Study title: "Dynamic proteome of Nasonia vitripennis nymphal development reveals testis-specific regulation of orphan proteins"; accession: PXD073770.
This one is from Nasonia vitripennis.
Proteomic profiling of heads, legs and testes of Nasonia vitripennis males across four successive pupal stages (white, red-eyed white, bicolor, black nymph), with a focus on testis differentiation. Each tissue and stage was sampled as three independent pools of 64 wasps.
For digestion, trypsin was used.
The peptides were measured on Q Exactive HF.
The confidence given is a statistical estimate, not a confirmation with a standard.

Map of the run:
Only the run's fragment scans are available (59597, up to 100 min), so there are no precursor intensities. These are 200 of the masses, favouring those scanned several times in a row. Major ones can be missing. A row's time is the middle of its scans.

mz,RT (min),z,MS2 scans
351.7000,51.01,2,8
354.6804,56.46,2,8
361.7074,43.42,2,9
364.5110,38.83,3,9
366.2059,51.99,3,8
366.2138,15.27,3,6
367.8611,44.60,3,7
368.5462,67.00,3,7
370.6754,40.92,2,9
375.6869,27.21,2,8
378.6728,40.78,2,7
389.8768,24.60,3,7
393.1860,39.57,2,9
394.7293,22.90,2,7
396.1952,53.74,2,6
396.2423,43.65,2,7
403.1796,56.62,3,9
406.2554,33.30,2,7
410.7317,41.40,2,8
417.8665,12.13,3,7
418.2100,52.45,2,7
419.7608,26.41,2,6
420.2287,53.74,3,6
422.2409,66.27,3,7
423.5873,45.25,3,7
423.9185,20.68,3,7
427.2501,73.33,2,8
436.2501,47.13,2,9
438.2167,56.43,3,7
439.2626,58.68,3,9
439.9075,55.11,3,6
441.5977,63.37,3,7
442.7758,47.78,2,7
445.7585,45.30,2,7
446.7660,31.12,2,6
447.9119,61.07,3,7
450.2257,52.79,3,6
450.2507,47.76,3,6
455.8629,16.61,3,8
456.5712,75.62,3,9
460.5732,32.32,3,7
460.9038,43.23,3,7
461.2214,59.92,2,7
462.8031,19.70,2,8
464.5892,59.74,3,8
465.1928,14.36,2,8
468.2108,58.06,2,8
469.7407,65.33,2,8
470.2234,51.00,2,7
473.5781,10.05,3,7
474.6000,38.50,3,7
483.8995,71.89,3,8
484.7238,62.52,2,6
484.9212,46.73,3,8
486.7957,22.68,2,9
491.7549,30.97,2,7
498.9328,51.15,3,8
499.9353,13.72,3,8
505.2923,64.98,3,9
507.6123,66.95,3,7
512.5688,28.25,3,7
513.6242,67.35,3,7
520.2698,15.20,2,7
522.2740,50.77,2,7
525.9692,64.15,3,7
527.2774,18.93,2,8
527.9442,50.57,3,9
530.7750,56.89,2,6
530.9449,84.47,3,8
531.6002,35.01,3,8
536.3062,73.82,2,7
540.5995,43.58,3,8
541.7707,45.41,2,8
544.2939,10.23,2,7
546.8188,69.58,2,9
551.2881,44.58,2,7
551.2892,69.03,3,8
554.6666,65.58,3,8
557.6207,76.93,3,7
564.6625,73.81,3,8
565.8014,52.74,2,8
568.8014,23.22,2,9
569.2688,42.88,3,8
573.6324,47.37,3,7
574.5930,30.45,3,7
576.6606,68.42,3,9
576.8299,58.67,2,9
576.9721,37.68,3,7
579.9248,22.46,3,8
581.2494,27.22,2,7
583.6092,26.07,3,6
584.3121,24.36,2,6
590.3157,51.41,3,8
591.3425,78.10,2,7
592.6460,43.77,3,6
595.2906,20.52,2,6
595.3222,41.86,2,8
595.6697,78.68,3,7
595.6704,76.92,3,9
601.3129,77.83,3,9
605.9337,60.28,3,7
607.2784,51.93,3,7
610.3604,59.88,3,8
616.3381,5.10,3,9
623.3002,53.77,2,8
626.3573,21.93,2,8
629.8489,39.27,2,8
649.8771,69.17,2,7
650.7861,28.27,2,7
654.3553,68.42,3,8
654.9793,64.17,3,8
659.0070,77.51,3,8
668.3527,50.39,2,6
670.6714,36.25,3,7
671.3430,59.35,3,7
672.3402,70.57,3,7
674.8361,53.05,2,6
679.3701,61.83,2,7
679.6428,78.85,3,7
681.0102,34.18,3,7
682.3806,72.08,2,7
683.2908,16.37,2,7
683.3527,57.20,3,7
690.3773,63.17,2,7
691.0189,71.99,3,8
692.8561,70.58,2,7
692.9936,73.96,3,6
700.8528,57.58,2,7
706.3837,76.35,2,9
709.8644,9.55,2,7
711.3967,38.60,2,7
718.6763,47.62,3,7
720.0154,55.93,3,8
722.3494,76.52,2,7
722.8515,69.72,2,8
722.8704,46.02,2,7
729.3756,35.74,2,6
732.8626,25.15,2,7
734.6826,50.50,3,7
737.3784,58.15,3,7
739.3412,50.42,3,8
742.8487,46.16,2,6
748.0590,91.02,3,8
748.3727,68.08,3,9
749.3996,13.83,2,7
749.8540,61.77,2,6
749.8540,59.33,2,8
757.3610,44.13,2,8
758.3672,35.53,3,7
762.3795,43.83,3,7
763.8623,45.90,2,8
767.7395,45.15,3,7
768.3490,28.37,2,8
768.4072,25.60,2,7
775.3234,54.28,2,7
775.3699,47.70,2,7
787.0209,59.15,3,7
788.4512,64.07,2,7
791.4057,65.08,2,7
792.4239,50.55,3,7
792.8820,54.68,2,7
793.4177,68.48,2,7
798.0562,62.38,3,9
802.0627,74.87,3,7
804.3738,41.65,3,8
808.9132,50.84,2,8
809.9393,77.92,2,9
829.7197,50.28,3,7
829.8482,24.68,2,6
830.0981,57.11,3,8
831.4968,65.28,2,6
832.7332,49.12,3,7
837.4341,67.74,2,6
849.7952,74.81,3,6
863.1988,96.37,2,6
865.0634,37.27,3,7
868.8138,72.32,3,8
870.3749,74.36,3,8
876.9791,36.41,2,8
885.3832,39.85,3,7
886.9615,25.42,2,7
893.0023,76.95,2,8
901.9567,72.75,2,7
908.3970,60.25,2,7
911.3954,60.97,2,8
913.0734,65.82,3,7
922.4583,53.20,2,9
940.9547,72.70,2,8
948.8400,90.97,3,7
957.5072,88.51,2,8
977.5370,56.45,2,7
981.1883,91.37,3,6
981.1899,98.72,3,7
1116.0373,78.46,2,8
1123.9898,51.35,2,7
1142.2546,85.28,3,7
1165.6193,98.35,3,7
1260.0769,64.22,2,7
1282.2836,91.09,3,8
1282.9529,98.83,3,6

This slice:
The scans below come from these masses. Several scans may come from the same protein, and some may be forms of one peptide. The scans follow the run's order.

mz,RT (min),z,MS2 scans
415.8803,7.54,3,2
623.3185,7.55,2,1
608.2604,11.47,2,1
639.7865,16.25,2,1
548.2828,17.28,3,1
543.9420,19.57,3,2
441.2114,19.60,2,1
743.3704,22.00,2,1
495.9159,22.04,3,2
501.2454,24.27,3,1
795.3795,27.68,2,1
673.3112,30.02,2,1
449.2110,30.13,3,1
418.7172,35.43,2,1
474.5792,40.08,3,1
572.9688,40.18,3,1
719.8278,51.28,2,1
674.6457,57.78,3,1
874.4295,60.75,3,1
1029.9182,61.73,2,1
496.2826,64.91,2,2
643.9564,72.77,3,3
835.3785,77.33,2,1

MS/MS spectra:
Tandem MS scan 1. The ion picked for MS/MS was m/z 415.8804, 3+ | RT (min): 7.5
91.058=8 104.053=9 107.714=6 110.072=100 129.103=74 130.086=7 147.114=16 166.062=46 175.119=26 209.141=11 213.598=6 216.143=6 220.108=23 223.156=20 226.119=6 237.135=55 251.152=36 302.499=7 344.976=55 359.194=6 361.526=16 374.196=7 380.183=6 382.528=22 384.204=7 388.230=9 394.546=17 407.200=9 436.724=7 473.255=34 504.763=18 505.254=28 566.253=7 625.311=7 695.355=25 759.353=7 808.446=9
Sequence: VHHLSM(ox)HNVR
Reliability: near certain, 99%
Lower-ranked matches: nothing close
Protein: Uncharacterized protein (107980893, A0A7M7IQM1)
Peak identities: 104.05 (immonium M), 110.07 (immonium H), 175.12 (y1), 209.14 (a2), 237.14 (b2), 374.20 (b3), 380.18 (y6++), 388.23 (y3), 394.55 (parent-CH4SO+++), 436.72 (y7++), 473.26 (y8-CH4SO++), 505.25 (y8++), 695.36 (y6-CH4SO), 759.35 (y6), 808.45 (y7-CH4SO)

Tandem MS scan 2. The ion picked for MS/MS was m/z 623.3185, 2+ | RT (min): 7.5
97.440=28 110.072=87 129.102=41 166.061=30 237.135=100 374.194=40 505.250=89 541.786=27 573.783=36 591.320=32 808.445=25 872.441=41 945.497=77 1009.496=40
Same neutral mass as scan 1, at another charge and at about the same time. The peaks in common include that scan's b2, b3 and y8++.
Sequence: VHHLSM(ox)HNVR
Reliability: very likely, 90%
Lower-ranked matches: nothing close
Protein: Uncharacterized protein (107980893, A0A7M7IQM1)
Peak identities: 110.07 (immonium H), 237.14 (b2), 374.19 (b3), 505.25 (y8++), 541.79 (y9-CH4SO++), 573.78 (y9++), 591.32 (parent-CH4SO++), 808.45 (y7-CH4SO), 872.44 (y7), 945.50 (y8-CH4SO), 1009.50 (y8)

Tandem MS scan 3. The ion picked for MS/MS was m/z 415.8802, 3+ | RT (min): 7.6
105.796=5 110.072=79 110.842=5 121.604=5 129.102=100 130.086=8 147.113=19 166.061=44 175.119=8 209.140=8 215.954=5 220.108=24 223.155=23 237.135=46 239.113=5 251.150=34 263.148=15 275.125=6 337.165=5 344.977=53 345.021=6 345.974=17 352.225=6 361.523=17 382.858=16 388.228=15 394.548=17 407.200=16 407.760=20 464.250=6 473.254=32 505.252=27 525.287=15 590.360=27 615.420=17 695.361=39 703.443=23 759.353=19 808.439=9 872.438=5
Same precursor as scan 1 and at about the same time. The peaks in common include scan 1's b2, y1, y3, y6 and y8++.
Sequence: VHHLSM(ox)HNVR
Reliability: near certain, 99%
Lower-ranked matches: nothing close
Protein: Uncharacterized protein (107980893, A0A7M7IQM1)
Peak identities: 110.07 (immonium H), 175.12 (y1), 209.14 (a2), 237.14 (b2), 263.15 (y4++), 382.86 (y9+++), 388.23 (y3), 394.55 (parent-CH4SO+++), 473.25 (y8-CH4SO++), 505.25 (y8++), 525.29 (y4), 695.36 (y6-CH4SO), 759.35 (y6), 808.44 (y7-CH4SO), 872.44 (y7)

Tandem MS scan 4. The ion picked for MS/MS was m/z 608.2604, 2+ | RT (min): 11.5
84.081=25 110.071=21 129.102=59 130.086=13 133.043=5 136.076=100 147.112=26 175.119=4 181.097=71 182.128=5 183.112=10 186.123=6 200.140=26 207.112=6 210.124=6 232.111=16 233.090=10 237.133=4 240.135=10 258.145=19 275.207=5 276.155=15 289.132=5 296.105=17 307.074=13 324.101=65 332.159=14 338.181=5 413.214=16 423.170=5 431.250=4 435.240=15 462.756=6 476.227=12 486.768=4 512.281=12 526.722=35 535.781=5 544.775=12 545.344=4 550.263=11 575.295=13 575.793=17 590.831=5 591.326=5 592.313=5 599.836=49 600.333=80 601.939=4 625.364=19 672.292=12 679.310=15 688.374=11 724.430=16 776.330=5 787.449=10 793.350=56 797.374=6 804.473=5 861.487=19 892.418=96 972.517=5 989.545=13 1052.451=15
Sequence: YC(cam)VNEDC(cam)KK
Reliability: near certain, 99%
Lower-ranked matches: nothing close
Protein: Uncharacterized protein (107980893, A0A7M7IQM1)
Peak identities: 84.08 (immonium K-NH3), 129.10 (y1-H2O), 130.09 (y1-NH3), 133.04 (immonium C(cam)), 136.08 (immonium Y), 147.11 (y1), 275.21 (y2), 296.11 (a2), 324.10 (b2), 423.17 (b3), 435.24 (y3), 526.72 (y8++), 550.26 (y4), 679.31 (y5), 776.33 (y6-NH3), 793.35 (y6), 892.42 (y7), 1052.45 (y8)
Apparently also in the isolation window: QVQHVIVHEK [z=2] - 276.16 (y2), 413.21 (y3), 512.28 (y4), 625.36 (y5), 724.43 (y6), 804.47 (b7), 989.55 (y8)

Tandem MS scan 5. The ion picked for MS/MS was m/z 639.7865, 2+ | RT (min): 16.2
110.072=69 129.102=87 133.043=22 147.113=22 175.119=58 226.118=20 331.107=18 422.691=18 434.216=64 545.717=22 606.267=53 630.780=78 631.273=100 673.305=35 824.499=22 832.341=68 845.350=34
Sequence: QRLC(cam)DGDVC(cam)R
Reliability: toss-up, 60%
Lower-ranked matches: nothing close
Protein: Uncharacterized protein (107980893, A0A7M7IQM1), if the peptide is right
Peak identities: 133.04 (immonium C(cam)), 175.12 (y1), 434.22 (y3), 606.27 (y5), 630.78 (parent-H2O++), 631.27 (parent-NH3++), 673.31 (b5), 845.35 (b7)

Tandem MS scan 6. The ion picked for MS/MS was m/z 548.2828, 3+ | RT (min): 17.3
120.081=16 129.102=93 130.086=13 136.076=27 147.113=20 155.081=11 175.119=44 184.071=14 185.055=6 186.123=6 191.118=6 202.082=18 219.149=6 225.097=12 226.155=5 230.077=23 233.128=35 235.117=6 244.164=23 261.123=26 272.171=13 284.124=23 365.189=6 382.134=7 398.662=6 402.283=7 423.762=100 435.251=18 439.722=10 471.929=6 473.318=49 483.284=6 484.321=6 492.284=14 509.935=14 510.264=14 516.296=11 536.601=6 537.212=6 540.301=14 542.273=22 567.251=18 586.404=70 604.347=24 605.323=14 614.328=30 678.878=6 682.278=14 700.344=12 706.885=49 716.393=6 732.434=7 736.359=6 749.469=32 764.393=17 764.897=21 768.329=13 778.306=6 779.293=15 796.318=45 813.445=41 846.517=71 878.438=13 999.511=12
Sequence: NDGKEDHPYLAVKR as its M+1 isotope
Reliability: near certain, 99%
Lower-ranked matches: nothing close
Protein: Uncharacterized protein (107980893, A0A7M7IQM1)
Peak identities: 136.08 (immonium Y), 175.12 (y1), 186.12 (internal GK), 202.08 (a2), 230.08 (b2), 233.13 (internal PY-CO), 235.12 (internal HP), 261.12 (internal PY), 382.13 (internal EDH), 398.66 (b7++), 402.28 (y3), 423.76 (y7++), 473.32 (y4), 492.28 (y8++), 509.94 (y13+++), 542.27 (parent-NH3+++), 586.40 (y5), 605.32 (y10-H2O++), 614.33 (y10++), 706.89 (y12++), 732.43 (y6-NH3), 749.47 (y6), 764.39 (y13++), 764.90 (y13++ 13C), 768.33 (a7), 778.31 (b7-H2O), 779.29 (b7-NH3), 796.32 (b7), 846.52 (y7)

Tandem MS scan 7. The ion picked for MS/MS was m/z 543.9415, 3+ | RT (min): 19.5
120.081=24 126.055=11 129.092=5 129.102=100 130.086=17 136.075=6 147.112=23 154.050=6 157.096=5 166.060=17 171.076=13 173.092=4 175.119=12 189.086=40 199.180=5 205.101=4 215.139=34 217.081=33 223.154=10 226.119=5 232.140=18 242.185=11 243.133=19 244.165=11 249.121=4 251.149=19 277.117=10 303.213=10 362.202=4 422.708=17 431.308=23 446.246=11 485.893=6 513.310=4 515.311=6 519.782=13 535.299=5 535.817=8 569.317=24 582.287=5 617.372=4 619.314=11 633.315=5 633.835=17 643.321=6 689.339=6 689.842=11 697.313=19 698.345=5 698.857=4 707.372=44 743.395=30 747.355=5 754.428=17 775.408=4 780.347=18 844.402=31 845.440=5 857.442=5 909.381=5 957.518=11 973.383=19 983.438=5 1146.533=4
Sequence: SEFEVFHHADKRK
Reliability: near certain, 99%
Lower-ranked matches: nothing close
Protein: Uncharacterized protein (107980893, A0A7M7IQM1)
Peak identities: 120.08 (immonium F), 129.10 (y1-H2O), 130.09 (y1-NH3), 147.11 (y1), 189.09 (a2), 217.08 (b2), 303.21 (y2), 431.31 (y3), 446.25 (y7++), 519.78 (y8++), 569.32 (y9++), 617.37 (y5), 633.84 (y10++), 698.86 (y11-NH3++), 707.37 (y11++), 754.43 (y6)

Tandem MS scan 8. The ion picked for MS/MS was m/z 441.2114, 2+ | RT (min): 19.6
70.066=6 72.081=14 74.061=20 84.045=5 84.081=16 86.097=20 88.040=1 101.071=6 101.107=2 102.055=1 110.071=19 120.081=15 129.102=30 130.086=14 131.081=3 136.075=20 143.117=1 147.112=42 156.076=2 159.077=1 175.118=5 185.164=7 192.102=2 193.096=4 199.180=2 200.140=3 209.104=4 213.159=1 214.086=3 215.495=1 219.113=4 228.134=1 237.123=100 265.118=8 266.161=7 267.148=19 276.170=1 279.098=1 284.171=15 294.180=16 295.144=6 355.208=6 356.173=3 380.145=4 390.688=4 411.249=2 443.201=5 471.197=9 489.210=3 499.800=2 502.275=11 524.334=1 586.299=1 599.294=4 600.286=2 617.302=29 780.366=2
Sequence: TYDFAHK
Reliability: near certain, 99%
Lower-ranked matches: nothing close
Protein: Uncharacterized protein (107980893, A0A7M7IQM1)
Peak identities: 74.06 (a1), 84.08 (immonium K-NH3), 88.04 (immonium D), 101.11 (immonium K), 110.07 (immonium H), 120.08 (immonium F), 129.10 (y1-H2O), 130.09 (y1-NH3), 136.08 (immonium Y), 147.11 (y1), 209.10 (internal AH), 219.11 (internal FA), 237.12 (a2), 265.12 (b2), 266.16 (y2-H2O), 267.15 (y2-NH3), 279.10 (internal YD), 284.17 (y2), 355.21 (y3), 356.17 (internal FAH), 380.15 (b3), 390.69 (y6++), 471.20 (internal DFAH), 502.28 (y4), 599.29 (y5-H2O), 617.30 (y5), 780.37 (y6)

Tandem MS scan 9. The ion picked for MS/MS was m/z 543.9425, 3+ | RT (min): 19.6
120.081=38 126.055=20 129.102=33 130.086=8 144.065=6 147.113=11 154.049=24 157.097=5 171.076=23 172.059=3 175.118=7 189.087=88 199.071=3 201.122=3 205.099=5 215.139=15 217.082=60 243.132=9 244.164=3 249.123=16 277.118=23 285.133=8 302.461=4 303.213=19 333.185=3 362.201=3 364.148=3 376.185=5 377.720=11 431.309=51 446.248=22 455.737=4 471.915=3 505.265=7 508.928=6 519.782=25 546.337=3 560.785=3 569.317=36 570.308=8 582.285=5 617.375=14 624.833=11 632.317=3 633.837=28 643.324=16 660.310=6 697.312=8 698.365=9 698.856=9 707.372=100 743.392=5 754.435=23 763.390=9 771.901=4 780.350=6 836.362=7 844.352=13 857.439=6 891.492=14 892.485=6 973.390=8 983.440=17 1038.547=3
The same precursor as scan 7 and at about the same time. Shared peaks include that scan's y3, y5, y6, y7++, y8++, y9++, y10++ and y11++.
Sequence: SEFEVFHHADKRK
Reliability: near certain, 99%
Lower-ranked matches: nothing close
Protein: Uncharacterized protein (107980893, A0A7M7IQM1)
Peak identities: 120.08 (immonium F), 129.10 (y1-H2O), 130.09 (y1-NH3), 147.11 (y1), 189.09 (a2), 199.07 (b2-H2O), 217.08 (b2), 249.12 (internal EF-CO), 277.12 (internal EF), 285.13 (internal FH), 303.21 (y2), 364.15 (b3), 376.19 (internal FEV), 377.72 (y6++), 431.31 (y3), 446.25 (y7++), 471.92 (y11+++), 519.78 (y8++), 546.34 (y4), 569.32 (y9++), 617.38 (y5), 624.83 (y10-H2O++), 633.84 (y10++), 698.37 (y11-H2O++), 698.86 (y11-NH3++), 707.37 (y11++), 754.44 (y6), 771.90 (y12++), 891.49 (y7), 1038.55 (y8)
Apparently also in the isolation window: IEM(ox)DGYTNK [z=2] - 243.13 (b2), 362.20 (y3), 582.29 (y5), 697.31 (y6), 844.35 (y7), 973.39 (y8)

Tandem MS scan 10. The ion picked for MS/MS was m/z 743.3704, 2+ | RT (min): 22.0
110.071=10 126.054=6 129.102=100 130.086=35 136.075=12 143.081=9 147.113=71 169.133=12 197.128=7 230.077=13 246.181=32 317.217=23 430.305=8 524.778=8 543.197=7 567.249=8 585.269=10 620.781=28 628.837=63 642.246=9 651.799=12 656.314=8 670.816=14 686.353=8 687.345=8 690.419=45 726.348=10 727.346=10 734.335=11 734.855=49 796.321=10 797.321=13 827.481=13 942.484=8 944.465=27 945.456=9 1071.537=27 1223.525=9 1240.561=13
Sequence: NDGKEDHPYLAVK
Reliability: near certain, 99%
Lower-ranked matches: nothing close
Protein: Uncharacterized protein (107980893, A0A7M7IQM1)
Peak identities: 110.07 (immonium H), 129.10 (y1-H2O), 130.09 (y1-NH3), 136.08 (immonium Y), 147.11 (y1), 230.08 (b2), 246.18 (y2), 317.22 (y3), 430.31 (y4), 585.27 (b10++), 620.78 (b11++), 628.84 (y11++), 642.25 (b6-NH3), 686.35 (y12++), 690.42 (y6), 734.86 (parent-NH3++), 796.32 (b7), 827.48 (y7), 1071.54 (y9), 1223.53 (b11-NH3), 1240.56 (b11)

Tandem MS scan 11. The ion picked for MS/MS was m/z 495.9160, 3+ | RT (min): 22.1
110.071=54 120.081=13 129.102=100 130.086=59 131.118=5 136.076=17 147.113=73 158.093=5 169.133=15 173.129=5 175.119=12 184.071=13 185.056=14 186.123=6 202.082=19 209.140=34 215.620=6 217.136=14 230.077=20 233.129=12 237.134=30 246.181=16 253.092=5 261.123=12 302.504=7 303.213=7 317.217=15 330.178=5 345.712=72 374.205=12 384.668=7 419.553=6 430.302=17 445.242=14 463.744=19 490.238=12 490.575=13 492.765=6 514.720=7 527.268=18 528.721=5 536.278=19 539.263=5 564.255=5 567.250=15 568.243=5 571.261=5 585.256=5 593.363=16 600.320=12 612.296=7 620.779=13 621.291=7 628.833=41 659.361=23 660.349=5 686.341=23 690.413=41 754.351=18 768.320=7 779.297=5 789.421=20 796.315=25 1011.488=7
The same neutral mass as scan 10, at another charge and at about the same time. The peaks in common include scan 10's b11++, y1, y2, y3, y4, y6, y11++ and y12++.
Sequence: NDGKEDHPYLAVK
Reliability: near certain, 99%
Lower-ranked matches: nothing close
Protein: Uncharacterized protein (107980893, A0A7M7IQM1)
Peak identities: 110.07 (immonium H), 129.10 (y1-H2O), 130.09 (y1-NH3), 136.08 (immonium Y), 147.11 (y1), 186.12 (internal GK), 202.08 (a2), 230.08 (b2), 233.13 (internal PY-CO), 246.18 (y2), 253.09 (internal DH), 261.12 (internal PY), 317.22 (y3), 345.71 (y6++), 374.21 (internal PYL), 430.30 (y4), 445.24 (internal PYLA), 490.24 (parent-NH3+++), 490.58 (parent-NH3+++ 13C), 527.27 (y9-H2O++), 528.72 (b9++), 536.28 (y9++), 585.26 (b10++), 593.36 (y5), 600.32 (y10++), 620.78 (b11++), 628.83 (y11++), 686.34 (y12++), 690.41 (y6), 768.32 (a7), 779.30 (b7-NH3), 796.32 (b7)

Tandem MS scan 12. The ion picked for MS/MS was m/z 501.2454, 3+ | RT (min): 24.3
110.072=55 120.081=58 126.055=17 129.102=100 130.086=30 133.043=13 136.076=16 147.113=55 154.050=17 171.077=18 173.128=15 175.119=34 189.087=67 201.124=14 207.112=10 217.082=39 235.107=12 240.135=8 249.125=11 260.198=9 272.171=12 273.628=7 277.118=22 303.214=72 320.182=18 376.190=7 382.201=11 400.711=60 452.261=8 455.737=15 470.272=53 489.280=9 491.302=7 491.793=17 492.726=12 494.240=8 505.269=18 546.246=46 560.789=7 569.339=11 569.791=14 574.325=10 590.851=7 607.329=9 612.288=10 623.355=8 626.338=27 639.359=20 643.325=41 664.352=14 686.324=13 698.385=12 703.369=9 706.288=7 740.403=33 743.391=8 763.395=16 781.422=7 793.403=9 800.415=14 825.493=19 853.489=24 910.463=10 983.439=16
Relative to scan 7, this peptide measures about 128.09 Da lighter. The peaks in common include scan 7's b2. Shifted by that mass, divided by the ion's charge: that scan's y2 to 175.12 (y1 here), y3 to 303.21 (y2 here), y5 to 489.28 (y4 here), y6 to 626.34 (y5 here), y7++ to 382.20 (y6++ here).
Sequence: SEFEVFHHADKR
Reliability: near certain, 99%
Lower-ranked matches: nothing close
Protein: Uncharacterized protein (107980893, A0A7M7IQM1)
Peak identities: 110.07 (immonium H), 120.08 (immonium F), 175.12 (y1), 189.09 (a2), 217.08 (b2), 303.21 (y2), 376.19 (internal FEV), 382.20 (y6++), 455.74 (y7++), 489.28 (y4), 505.27 (y8++), 560.79 (y9-H2O++), 569.79 (y9++), 626.34 (y5), 643.33 (y10++), 763.40 (y6), 910.46 (y7)

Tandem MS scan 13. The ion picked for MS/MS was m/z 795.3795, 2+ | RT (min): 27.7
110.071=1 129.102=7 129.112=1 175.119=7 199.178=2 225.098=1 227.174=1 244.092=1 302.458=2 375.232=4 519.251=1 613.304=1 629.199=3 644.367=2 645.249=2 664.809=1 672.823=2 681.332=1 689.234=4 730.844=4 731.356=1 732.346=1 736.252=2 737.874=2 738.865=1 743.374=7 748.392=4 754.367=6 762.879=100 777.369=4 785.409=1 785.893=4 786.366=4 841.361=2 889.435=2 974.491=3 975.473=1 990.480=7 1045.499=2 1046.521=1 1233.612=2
Sequence: SHM(ox)SRPEPFELSR as its M+1 isotope
Reliability: likely, 65%
Lower-ranked matches: nothing close
Protein: Uncharacterized protein (107980893, A0A7M7IQM1), if the peptide is right
Peak identities: 110.07 (immonium H), 129.11 (immonium R), 175.12 (y1), 225.10 (b2), 375.23 (y3), 748.39 (y6), 762.88 (parent-CH4SO++), 786.37 (parent-NH3++), 841.36 (b7), 974.49 (y8)

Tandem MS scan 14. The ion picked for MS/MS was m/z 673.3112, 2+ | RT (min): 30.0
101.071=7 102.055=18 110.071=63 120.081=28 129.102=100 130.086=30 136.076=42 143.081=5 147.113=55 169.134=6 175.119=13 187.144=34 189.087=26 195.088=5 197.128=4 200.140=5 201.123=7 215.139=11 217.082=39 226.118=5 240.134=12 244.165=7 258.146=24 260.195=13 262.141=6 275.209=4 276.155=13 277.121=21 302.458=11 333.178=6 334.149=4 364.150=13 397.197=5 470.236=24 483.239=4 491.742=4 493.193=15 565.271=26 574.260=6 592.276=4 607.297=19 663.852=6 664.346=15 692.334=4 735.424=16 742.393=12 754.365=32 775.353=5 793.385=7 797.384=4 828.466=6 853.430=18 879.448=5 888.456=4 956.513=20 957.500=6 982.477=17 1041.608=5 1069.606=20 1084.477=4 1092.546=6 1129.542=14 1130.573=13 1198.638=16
Against scan 12, the neutral mass is about 156.11 Da lighter. The peaks in common include scan 12's b2. Shifted by that mass: that scan's y2 to 147.11 (y1 here), y4 to 333.18 (y3 here), y5 to 470.24 (y4 here), y6 to 607.30 (y5 here), y7 to 754.37 (y6 here).
Sequence: SEFEVFHHADK
Reliability: near certain, 99%
Lower-ranked matches: nothing close
Protein: Uncharacterized protein (107980893, A0A7M7IQM1)
Peak identities: 102.06 (immonium E), 110.07 (immonium H), 120.08 (immonium F), 129.10 (y1-H2O), 130.09 (y1-NH3), 147.11 (y1), 189.09 (a2), 217.08 (b2), 262.14 (y2), 277.12 (internal EF), 333.18 (y3), 364.15 (b3), 470.24 (y4), 491.74 (y8++), 493.19 (b4), 565.27 (y9++), 607.30 (y5), 754.37 (y6), 853.43 (y7), 982.48 (y8), 1084.48 (b9), 1129.54 (y9)

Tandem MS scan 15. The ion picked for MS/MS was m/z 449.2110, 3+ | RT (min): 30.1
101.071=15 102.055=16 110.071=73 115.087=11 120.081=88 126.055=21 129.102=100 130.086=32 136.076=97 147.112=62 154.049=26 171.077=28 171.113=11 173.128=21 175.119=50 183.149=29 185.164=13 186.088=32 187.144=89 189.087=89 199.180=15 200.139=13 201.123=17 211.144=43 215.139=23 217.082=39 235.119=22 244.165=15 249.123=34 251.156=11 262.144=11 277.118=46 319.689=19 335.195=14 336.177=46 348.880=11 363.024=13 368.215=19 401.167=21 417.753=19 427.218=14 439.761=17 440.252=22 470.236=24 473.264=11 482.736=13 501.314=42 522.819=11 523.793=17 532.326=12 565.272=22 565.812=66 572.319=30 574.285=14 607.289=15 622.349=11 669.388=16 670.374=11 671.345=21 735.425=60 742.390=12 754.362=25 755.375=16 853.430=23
The same neutral mass as scan 14, in a different charge state and at about the same time. Recurring here: scan 14's b2, y1, y4, y5, y6, y7 and y9++.
Sequence: SEFEVFHHADK
Reliability: near certain, 99%
Lower-ranked matches: nothing close
Protein: Uncharacterized protein (107980893, A0A7M7IQM1)
Peak identities: 102.06 (immonium E), 110.07 (immonium H), 120.08 (immonium F), 129.10 (y1-H2O), 130.09 (y1-NH3), 147.11 (y1), 189.09 (a2), 217.08 (b2), 427.22 (y7++), 470.24 (y4), 482.74 (y8-H2O++), 565.27 (y9++), 607.29 (y5), 754.36 (y6), 853.43 (y7)

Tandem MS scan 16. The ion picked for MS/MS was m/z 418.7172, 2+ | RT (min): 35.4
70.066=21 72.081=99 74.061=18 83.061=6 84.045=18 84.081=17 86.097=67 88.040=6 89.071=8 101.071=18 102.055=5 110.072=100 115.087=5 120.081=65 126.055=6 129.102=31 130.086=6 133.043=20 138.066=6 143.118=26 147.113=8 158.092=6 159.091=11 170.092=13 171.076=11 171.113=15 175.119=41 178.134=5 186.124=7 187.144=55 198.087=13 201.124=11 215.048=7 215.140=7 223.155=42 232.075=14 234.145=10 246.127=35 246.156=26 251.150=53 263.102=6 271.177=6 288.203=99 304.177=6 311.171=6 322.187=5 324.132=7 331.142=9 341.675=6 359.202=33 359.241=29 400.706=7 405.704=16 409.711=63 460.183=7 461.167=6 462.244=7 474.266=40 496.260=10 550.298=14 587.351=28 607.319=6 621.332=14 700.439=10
Sequence: QSFDLAR
Reliability: very likely, 90%
Lower-ranked matches: nothing close
Protein: Uncharacterized protein (107980893, A0A7M7IQM1)
Peak identities: 84.05 (immonium Q-NH3), 86.10 (immonium L/I), 88.04 (immonium D), 101.07 (a1), 120.08 (immonium F), 158.09 (y1-NH3), 175.12 (y1), 198.09 (b2-H2O), 246.16 (y2), 311.17 (y5++), 359.24 (y3), 409.71 (parent-H2O++), 460.18 (b4-H2O), 461.17 (b4-NH3), 474.27 (y4), 621.33 (y5)

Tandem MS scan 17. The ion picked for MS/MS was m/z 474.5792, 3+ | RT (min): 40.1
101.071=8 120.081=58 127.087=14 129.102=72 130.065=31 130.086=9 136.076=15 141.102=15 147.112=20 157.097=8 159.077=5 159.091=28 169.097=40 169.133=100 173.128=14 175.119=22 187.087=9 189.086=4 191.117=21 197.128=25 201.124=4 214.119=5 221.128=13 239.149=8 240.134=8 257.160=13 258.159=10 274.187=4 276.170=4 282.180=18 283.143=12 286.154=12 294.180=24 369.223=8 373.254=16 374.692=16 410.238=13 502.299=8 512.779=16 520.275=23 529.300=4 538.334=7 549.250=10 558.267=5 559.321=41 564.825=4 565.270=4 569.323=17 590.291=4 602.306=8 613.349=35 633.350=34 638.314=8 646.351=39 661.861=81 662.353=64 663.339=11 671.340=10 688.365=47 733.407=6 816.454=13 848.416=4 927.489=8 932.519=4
Sequence: AFKNEWSGEVVR
Reliability: near certain, 99%
Lower-ranked matches: nothing close
Protein: Uncharacterized protein (107980893, A0A7M7IQM1)
Peak identities: 120.08 (immonium F), 159.09 (immonium W), 175.12 (y1), 191.12 (a2), 257.16 (y2-NH3), 274.19 (y2), 373.25 (y3), 502.30 (y4), 558.27 (internal KNEW), 559.32 (y5), 590.29 (b5), 602.31 (y10++), 646.35 (y6)

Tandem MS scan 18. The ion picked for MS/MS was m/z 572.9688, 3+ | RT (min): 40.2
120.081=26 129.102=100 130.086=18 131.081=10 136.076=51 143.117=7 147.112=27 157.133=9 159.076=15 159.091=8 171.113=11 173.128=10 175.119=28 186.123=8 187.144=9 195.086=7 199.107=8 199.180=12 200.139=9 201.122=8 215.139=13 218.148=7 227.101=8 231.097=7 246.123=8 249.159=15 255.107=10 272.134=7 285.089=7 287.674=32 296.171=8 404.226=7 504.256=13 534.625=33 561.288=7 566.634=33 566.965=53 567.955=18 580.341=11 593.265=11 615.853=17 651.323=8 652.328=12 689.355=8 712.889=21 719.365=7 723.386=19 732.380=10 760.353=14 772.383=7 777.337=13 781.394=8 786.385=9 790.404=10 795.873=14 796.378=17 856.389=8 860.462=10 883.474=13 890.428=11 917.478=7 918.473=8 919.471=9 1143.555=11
Sequence: DRPHLFYVDSVGRR
Reliability: toss-up, 60%
Lower-ranked matches: nothing close
Protein: Uncharacterized protein (107980893, A0A7M7IQM1), if the peptide is right
Peak identities: 120.08 (immonium F), 136.08 (immonium Y), 175.12 (y1), 255.11 (b2-NH3), 272.13 (b2), 287.67 (y5++), 534.63 (y13+++), 566.97 (parent-H2O+++), 723.39 (y12++), 1143.56 (b9)

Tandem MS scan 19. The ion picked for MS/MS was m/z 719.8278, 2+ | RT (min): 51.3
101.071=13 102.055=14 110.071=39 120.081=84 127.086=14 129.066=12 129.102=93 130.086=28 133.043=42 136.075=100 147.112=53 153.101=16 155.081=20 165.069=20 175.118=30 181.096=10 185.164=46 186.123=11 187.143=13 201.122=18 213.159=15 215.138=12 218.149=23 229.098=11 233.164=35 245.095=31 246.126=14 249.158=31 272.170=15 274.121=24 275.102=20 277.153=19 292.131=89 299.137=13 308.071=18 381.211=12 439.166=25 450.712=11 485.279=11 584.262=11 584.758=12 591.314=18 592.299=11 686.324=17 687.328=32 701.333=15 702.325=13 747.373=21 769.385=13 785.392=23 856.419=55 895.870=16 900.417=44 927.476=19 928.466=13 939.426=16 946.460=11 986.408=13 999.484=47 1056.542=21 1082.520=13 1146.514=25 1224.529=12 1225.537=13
Sequence: LYASHNVDVM(ox)C(cam)L as its M+1 isotope
Reliability: near certain, 99%
Lower-ranked matches: nothing close
Protein: Uncharacterized protein (107980893, A0A7M7IQM1)
Peak identities: 110.07 (immonium H), 133.04 (immonium C(cam)), 136.08 (immonium Y), 249.16 (a2), 274.12 (y2-H2O), 277.15 (b2), 292.13 (y2), 439.17 (y3), 450.71 (b8++), 686.32 (b6), 687.33 (parent-CH4SO++), 785.39 (b7), 900.42 (b8), 939.43 (y8-CH4SO), 986.41 (y8-NH3), 999.48 (b9), 1082.52 (b10-CH4SO), 1146.51 (b10)

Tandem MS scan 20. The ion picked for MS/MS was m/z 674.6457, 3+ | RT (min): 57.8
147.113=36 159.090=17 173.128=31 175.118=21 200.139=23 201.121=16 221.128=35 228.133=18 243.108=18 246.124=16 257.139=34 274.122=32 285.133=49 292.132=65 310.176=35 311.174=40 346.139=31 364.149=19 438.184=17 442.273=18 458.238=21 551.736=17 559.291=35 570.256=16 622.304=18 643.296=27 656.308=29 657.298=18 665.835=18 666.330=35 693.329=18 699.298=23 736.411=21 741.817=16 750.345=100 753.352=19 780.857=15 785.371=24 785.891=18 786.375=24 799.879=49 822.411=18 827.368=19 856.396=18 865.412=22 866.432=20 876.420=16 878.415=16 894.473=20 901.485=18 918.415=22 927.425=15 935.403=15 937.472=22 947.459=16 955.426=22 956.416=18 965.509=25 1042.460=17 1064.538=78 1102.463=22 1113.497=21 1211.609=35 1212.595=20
Sequence: NQDNKLYASHNVDVMC(cam)L as its M+1 isotope
Reliability: very likely, 90%
Lower-ranked matches: nothing close
Protein: Uncharacterized protein (107980893, A0A7M7IQM1)
Peak identities: 243.11 (b2), 274.12 (y2-H2O), 292.13 (y2), 346.14 (internal DVM), 643.30 (b11++), 750.35 (b13++), 799.88 (b14++), 856.40 (b15-H2O++), 876.42 (b7), 947.46 (b8)

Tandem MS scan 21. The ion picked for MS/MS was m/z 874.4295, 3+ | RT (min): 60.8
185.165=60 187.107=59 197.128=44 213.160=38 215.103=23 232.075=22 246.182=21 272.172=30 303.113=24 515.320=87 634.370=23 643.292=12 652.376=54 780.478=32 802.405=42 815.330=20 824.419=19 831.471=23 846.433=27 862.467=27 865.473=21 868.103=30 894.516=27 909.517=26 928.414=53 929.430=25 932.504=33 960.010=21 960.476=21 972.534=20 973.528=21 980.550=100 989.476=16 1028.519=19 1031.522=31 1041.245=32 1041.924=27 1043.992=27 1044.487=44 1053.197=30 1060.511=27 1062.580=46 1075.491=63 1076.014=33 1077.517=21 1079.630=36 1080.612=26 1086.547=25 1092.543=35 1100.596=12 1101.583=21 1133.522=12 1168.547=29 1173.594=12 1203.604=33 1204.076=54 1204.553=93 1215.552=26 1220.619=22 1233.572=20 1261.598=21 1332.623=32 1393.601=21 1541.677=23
Sequence: DVSFDHNLFGTC(cam)FVAEKHPATVK as its M+2 isotope
Reliability: near certain, 99%
Lower-ranked matches: nothing close
Protein: Uncharacterized protein (107980893, A0A7M7IQM1)
Peak identities: 187.11 (a2), 215.10 (b2), 246.18 (y2), 515.32 (y5), 634.37 (y6-H2O), 652.38 (y6), 780.48 (y7), 815.33 (b7), 846.43 (y15++), 909.52 (y8), 928.41 (b8), 960.01 (y17++), 980.55 (y9), 1028.52 (y18++), 1043.99 (b18-H2O++), 1044.49 (b18-NH3++), 1062.58 (y10-NH3), 1075.49 (b9), 1077.52 (y19-NH3++), 1079.63 (y10), 1215.55 (b11-H2O), 1233.57 (b11), 1393.60 (b12)

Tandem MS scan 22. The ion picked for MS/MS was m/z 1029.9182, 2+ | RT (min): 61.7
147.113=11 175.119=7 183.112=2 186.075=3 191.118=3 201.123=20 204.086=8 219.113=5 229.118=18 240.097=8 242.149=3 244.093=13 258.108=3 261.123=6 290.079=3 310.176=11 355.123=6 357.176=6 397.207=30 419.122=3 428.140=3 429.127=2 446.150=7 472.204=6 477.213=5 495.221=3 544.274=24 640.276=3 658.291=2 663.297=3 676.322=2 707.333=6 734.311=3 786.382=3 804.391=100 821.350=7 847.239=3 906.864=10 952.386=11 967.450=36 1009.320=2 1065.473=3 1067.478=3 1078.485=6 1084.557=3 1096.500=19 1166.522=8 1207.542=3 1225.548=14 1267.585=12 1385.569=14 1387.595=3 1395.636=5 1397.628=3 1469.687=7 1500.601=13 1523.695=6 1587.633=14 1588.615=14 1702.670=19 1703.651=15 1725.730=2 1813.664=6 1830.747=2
Sequence: VEQDSDC(cam)EEYPYFSYK
Reliability: near certain, 99%
Lower-ranked matches: nothing close
Protein: Uncharacterized protein (107980893, A0A7M7IQM1)
Peak identities: 147.11 (y1), 201.12 (a2), 229.12 (b2), 240.10 (internal EQ-H2O), 244.09 (internal QD), 258.11 (internal EQ), 261.12 (internal YP), 290.08 (internal C(cam)E), 310.18 (y2), 357.18 (b3), 397.21 (y3), 419.12 (internal C(cam)EE), 446.15 (internal QDSD), 472.20 (b4), 495.22 (internal PYFS), 544.27 (y4), 658.29 (internal PYFSY), 707.33 (y5), 786.38 (y6-H2O), 804.39 (y6), 906.86 (y14-H2O++), 967.45 (y7), 1078.49 (y8-H2O), 1096.50 (y8), 1207.54 (y9-H2O), 1225.55 (y9), 1385.57 (y10), 1500.60 (y11), 1587.63 (y12), 1702.67 (y13), 1813.66 (y14-NH3)

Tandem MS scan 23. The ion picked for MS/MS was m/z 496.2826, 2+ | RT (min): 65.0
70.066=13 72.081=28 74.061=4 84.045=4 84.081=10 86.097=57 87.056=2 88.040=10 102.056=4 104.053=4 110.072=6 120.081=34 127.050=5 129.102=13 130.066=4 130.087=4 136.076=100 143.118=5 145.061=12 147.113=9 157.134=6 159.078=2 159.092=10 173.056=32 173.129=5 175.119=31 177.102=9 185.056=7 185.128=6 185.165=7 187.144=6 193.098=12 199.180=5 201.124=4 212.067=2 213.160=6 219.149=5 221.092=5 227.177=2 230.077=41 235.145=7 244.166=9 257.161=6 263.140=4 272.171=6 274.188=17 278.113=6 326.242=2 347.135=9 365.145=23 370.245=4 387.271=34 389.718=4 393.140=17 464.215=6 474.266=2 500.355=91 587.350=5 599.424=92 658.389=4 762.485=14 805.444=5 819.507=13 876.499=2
Sequence: DGGYVLLVR
Reliability: near certain, 99%
Lower-ranked matches: nothing close
Protein: Uncharacterized protein (107980893, A0A7M7IQM1)
Peak identities: 72.08 (immonium V), 86.10 (immonium L/I), 88.04 (a1), 136.08 (immonium Y), 145.06 (a2), 173.06 (b2), 175.12 (y1), 185.17 (internal VL-CO), 193.10 (internal GY-CO), 199.18 (internal LL-CO), 212.07 (b3-H2O), 213.16 (internal VL), 221.09 (internal GY), 227.18 (internal LL), 230.08 (b3), 235.15 (internal YV-CO), 257.16 (y2-NH3), 263.14 (internal YV), 274.19 (y2), 278.11 (internal GGY), 326.24 (internal VLL), 365.15 (a4), 370.25 (y3-NH3), 387.27 (y3), 393.14 (b4), 500.36 (y4), 599.42 (y5), 762.49 (y6), 819.51 (y7)
Apparently also in the isolation window: IAFALAEVR [z=2] - 185.13 (b2), 474.27 (y4), 587.35 (y5), 658.39 (y6), 876.50 (y8)

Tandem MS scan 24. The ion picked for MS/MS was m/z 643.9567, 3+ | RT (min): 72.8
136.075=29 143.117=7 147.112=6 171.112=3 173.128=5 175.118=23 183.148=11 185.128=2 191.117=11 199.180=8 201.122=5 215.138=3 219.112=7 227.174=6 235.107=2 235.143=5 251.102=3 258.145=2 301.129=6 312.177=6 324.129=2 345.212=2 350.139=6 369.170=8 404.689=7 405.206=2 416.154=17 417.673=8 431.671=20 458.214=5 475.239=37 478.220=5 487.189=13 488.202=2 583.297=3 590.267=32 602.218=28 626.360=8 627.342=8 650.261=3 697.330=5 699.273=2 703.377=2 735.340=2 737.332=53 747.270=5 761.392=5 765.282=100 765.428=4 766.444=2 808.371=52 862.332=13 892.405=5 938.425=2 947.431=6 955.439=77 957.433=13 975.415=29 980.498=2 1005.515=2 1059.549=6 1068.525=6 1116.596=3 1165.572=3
Sequence: DYHADYPIFAFDYHR
Reliability: near certain, 99%
Lower-ranked matches: nothing close
Protein: Uncharacterized protein (107980893, A0A7M7IQM1)
Peak identities: 136.08 (immonium Y), 175.12 (y1), 191.12 (internal FA-CO), 219.11 (internal FA), 251.10 (a2), 301.13 (internal YH), 312.18 (y2), 324.13 (internal HAD), 369.17 (y5++), 404.69 (y6++), 416.15 (b3), 431.67 (b7++), 458.21 (y3-NH3), 475.24 (y3), 478.22 (y7++), 487.19 (b4), 583.30 (y9++), 590.27 (y4), 602.22 (b5), 737.33 (y5), 747.27 (b6-H2O), 765.28 (b6), 808.37 (y6), 862.33 (b7), 955.44 (y7), 975.42 (b8), 1068.53 (y8), 1165.57 (y9)

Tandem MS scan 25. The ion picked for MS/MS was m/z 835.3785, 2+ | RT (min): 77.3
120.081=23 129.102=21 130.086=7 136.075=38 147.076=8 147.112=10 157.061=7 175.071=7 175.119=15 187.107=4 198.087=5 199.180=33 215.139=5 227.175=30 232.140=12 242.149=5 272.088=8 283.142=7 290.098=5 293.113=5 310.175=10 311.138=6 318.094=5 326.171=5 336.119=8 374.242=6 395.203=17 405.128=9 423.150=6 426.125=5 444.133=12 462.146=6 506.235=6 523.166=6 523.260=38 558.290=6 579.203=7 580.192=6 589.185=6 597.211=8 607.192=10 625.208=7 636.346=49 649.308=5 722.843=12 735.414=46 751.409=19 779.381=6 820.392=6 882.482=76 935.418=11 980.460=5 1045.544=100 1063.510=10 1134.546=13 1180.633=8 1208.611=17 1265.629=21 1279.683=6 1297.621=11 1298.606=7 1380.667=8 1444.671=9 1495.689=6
Sequence: SSDDGYYFVIQYGR
Reliability: near certain, 99%
Lower-ranked matches: nothing close
Protein: Uncharacterized protein (107980893, A0A7M7IQM1)
Peak identities: 120.08 (immonium F), 136.08 (immonium Y), 147.08 (a2), 157.06 (b2-H2O), 175.07 (b2), 175.12 (y1), 232.14 (y2), 242.15 (internal IQ), 272.09 (b3-H2O), 283.14 (internal YF-CO), 290.10 (b3), 311.14 (internal YF), 318.09 (internal SDD), 336.12 (internal DGY), 395.20 (y3), 405.13 (b4), 444.13 (b5-H2O), 462.15 (b5), 506.24 (y4-NH3), 523.26 (y4), 597.21 (a6), 607.19 (b6-H2O), 625.21 (b6), 636.35 (y5), 735.41 (y6), 882.48 (y7), 1045.54 (y8), 1208.61 (y9), 1265.63 (y10), 1380.67 (y11), 1495.69 (y12)
Apparently also in the isolation window: ILFYAKDFDTFYK [z=2] - 147.11 (y1), 227.18 (b2), 310.18 (y2), 374.24 (b3), 558.29 (y4), 820.39 (y6), 935.42 (y7), 1063.51 (y8), 1134.55 (y9), 1444.67 (y11)

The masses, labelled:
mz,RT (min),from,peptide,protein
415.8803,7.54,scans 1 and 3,VHHLSM(ox)HNVR,Uncharacterized protein (A0A7M7IQM1)
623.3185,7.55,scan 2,VHHLSM(ox)HNVR,Uncharacterized protein (A0A7M7IQM1)
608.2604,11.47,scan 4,YC(cam)VNEDC(cam)KK,Uncharacterized protein (A0A7M7IQM1)
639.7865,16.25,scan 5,QRLC(cam)DGDVC(cam)R (uncertain),"Uncharacterized protein (A0A7M7IQM1), if the peptide is right"
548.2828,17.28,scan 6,NDGKEDHPYLAVKR as its M+1 isotope,Uncharacterized protein (A0A7M7IQM1)
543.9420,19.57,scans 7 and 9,SEFEVFHHADKRK,Uncharacterized protein (A0A7M7IQM1)
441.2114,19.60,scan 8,TYDFAHK,Uncharacterized protein (A0A7M7IQM1)
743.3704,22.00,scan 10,NDGKEDHPYLAVK,Uncharacterized protein (A0A7M7IQM1)
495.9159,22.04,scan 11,NDGKEDHPYLAVK,Uncharacterized protein (A0A7M7IQM1)
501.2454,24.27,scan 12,SEFEVFHHADKR,Uncharacterized protein (A0A7M7IQM1)
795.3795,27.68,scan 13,SHM(ox)SRPEPFELSR as its M+1 isotope (uncertain),"Uncharacterized protein (A0A7M7IQM1), if the peptide is right"
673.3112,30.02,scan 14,SEFEVFHHADK,Uncharacterized protein (A0A7M7IQM1)
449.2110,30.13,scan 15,SEFEVFHHADK,Uncharacterized protein (A0A7M7IQM1)
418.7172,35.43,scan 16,QSFDLAR,Uncharacterized protein (A0A7M7IQM1)
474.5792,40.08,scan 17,AFKNEWSGEVVR,Uncharacterized protein (A0A7M7IQM1)
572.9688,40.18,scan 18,DRPHLFYVDSVGRR (uncertain),"Uncharacterized protein (A0A7M7IQM1), if the peptide is right"
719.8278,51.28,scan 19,LYASHNVDVM(ox)C(cam)L as its M+1 isotope,Uncharacterized protein (A0A7M7IQM1)
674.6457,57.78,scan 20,NQDNKLYASHNVDVMC(cam)L as its M+1 isotope,Uncharacterized protein (A0A7M7IQM1)
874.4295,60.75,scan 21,DVSFDHNLFGTC(cam)FVAEKHPATVK as its M+2 isotope,Uncharacterized protein (A0A7M7IQM1)
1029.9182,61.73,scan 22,VEQDSDC(cam)EEYPYFSYK,Uncharacterized protein (A0A7M7IQM1)
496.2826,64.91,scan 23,DGGYVLLVR,Uncharacterized protein (A0A7M7IQM1)
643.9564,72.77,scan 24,DYHADYPIFAFDYHR,Uncharacterized protein (A0A7M7IQM1)
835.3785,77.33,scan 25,SSDDGYYFVIQYGR,Uncharacterized protein (A0A7M7IQM1)

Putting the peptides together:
- Scans 1, 2, 3, 4, 6, 7, 8, 9, 10, 11, 12, 14, 15, 16, 17, 19, 20, 21, 22, 23, 24 and 25: 17 peptides of Uncharacterized protein (107980893, A0A7M7IQM1). These scans cover residues 27-38, 61-74, 145-172, 183-189, 218-231, 265-287, 302-336, 359-374 and 395-411 of its 411 residues. Scans 5, 13 and 18 may belong here too.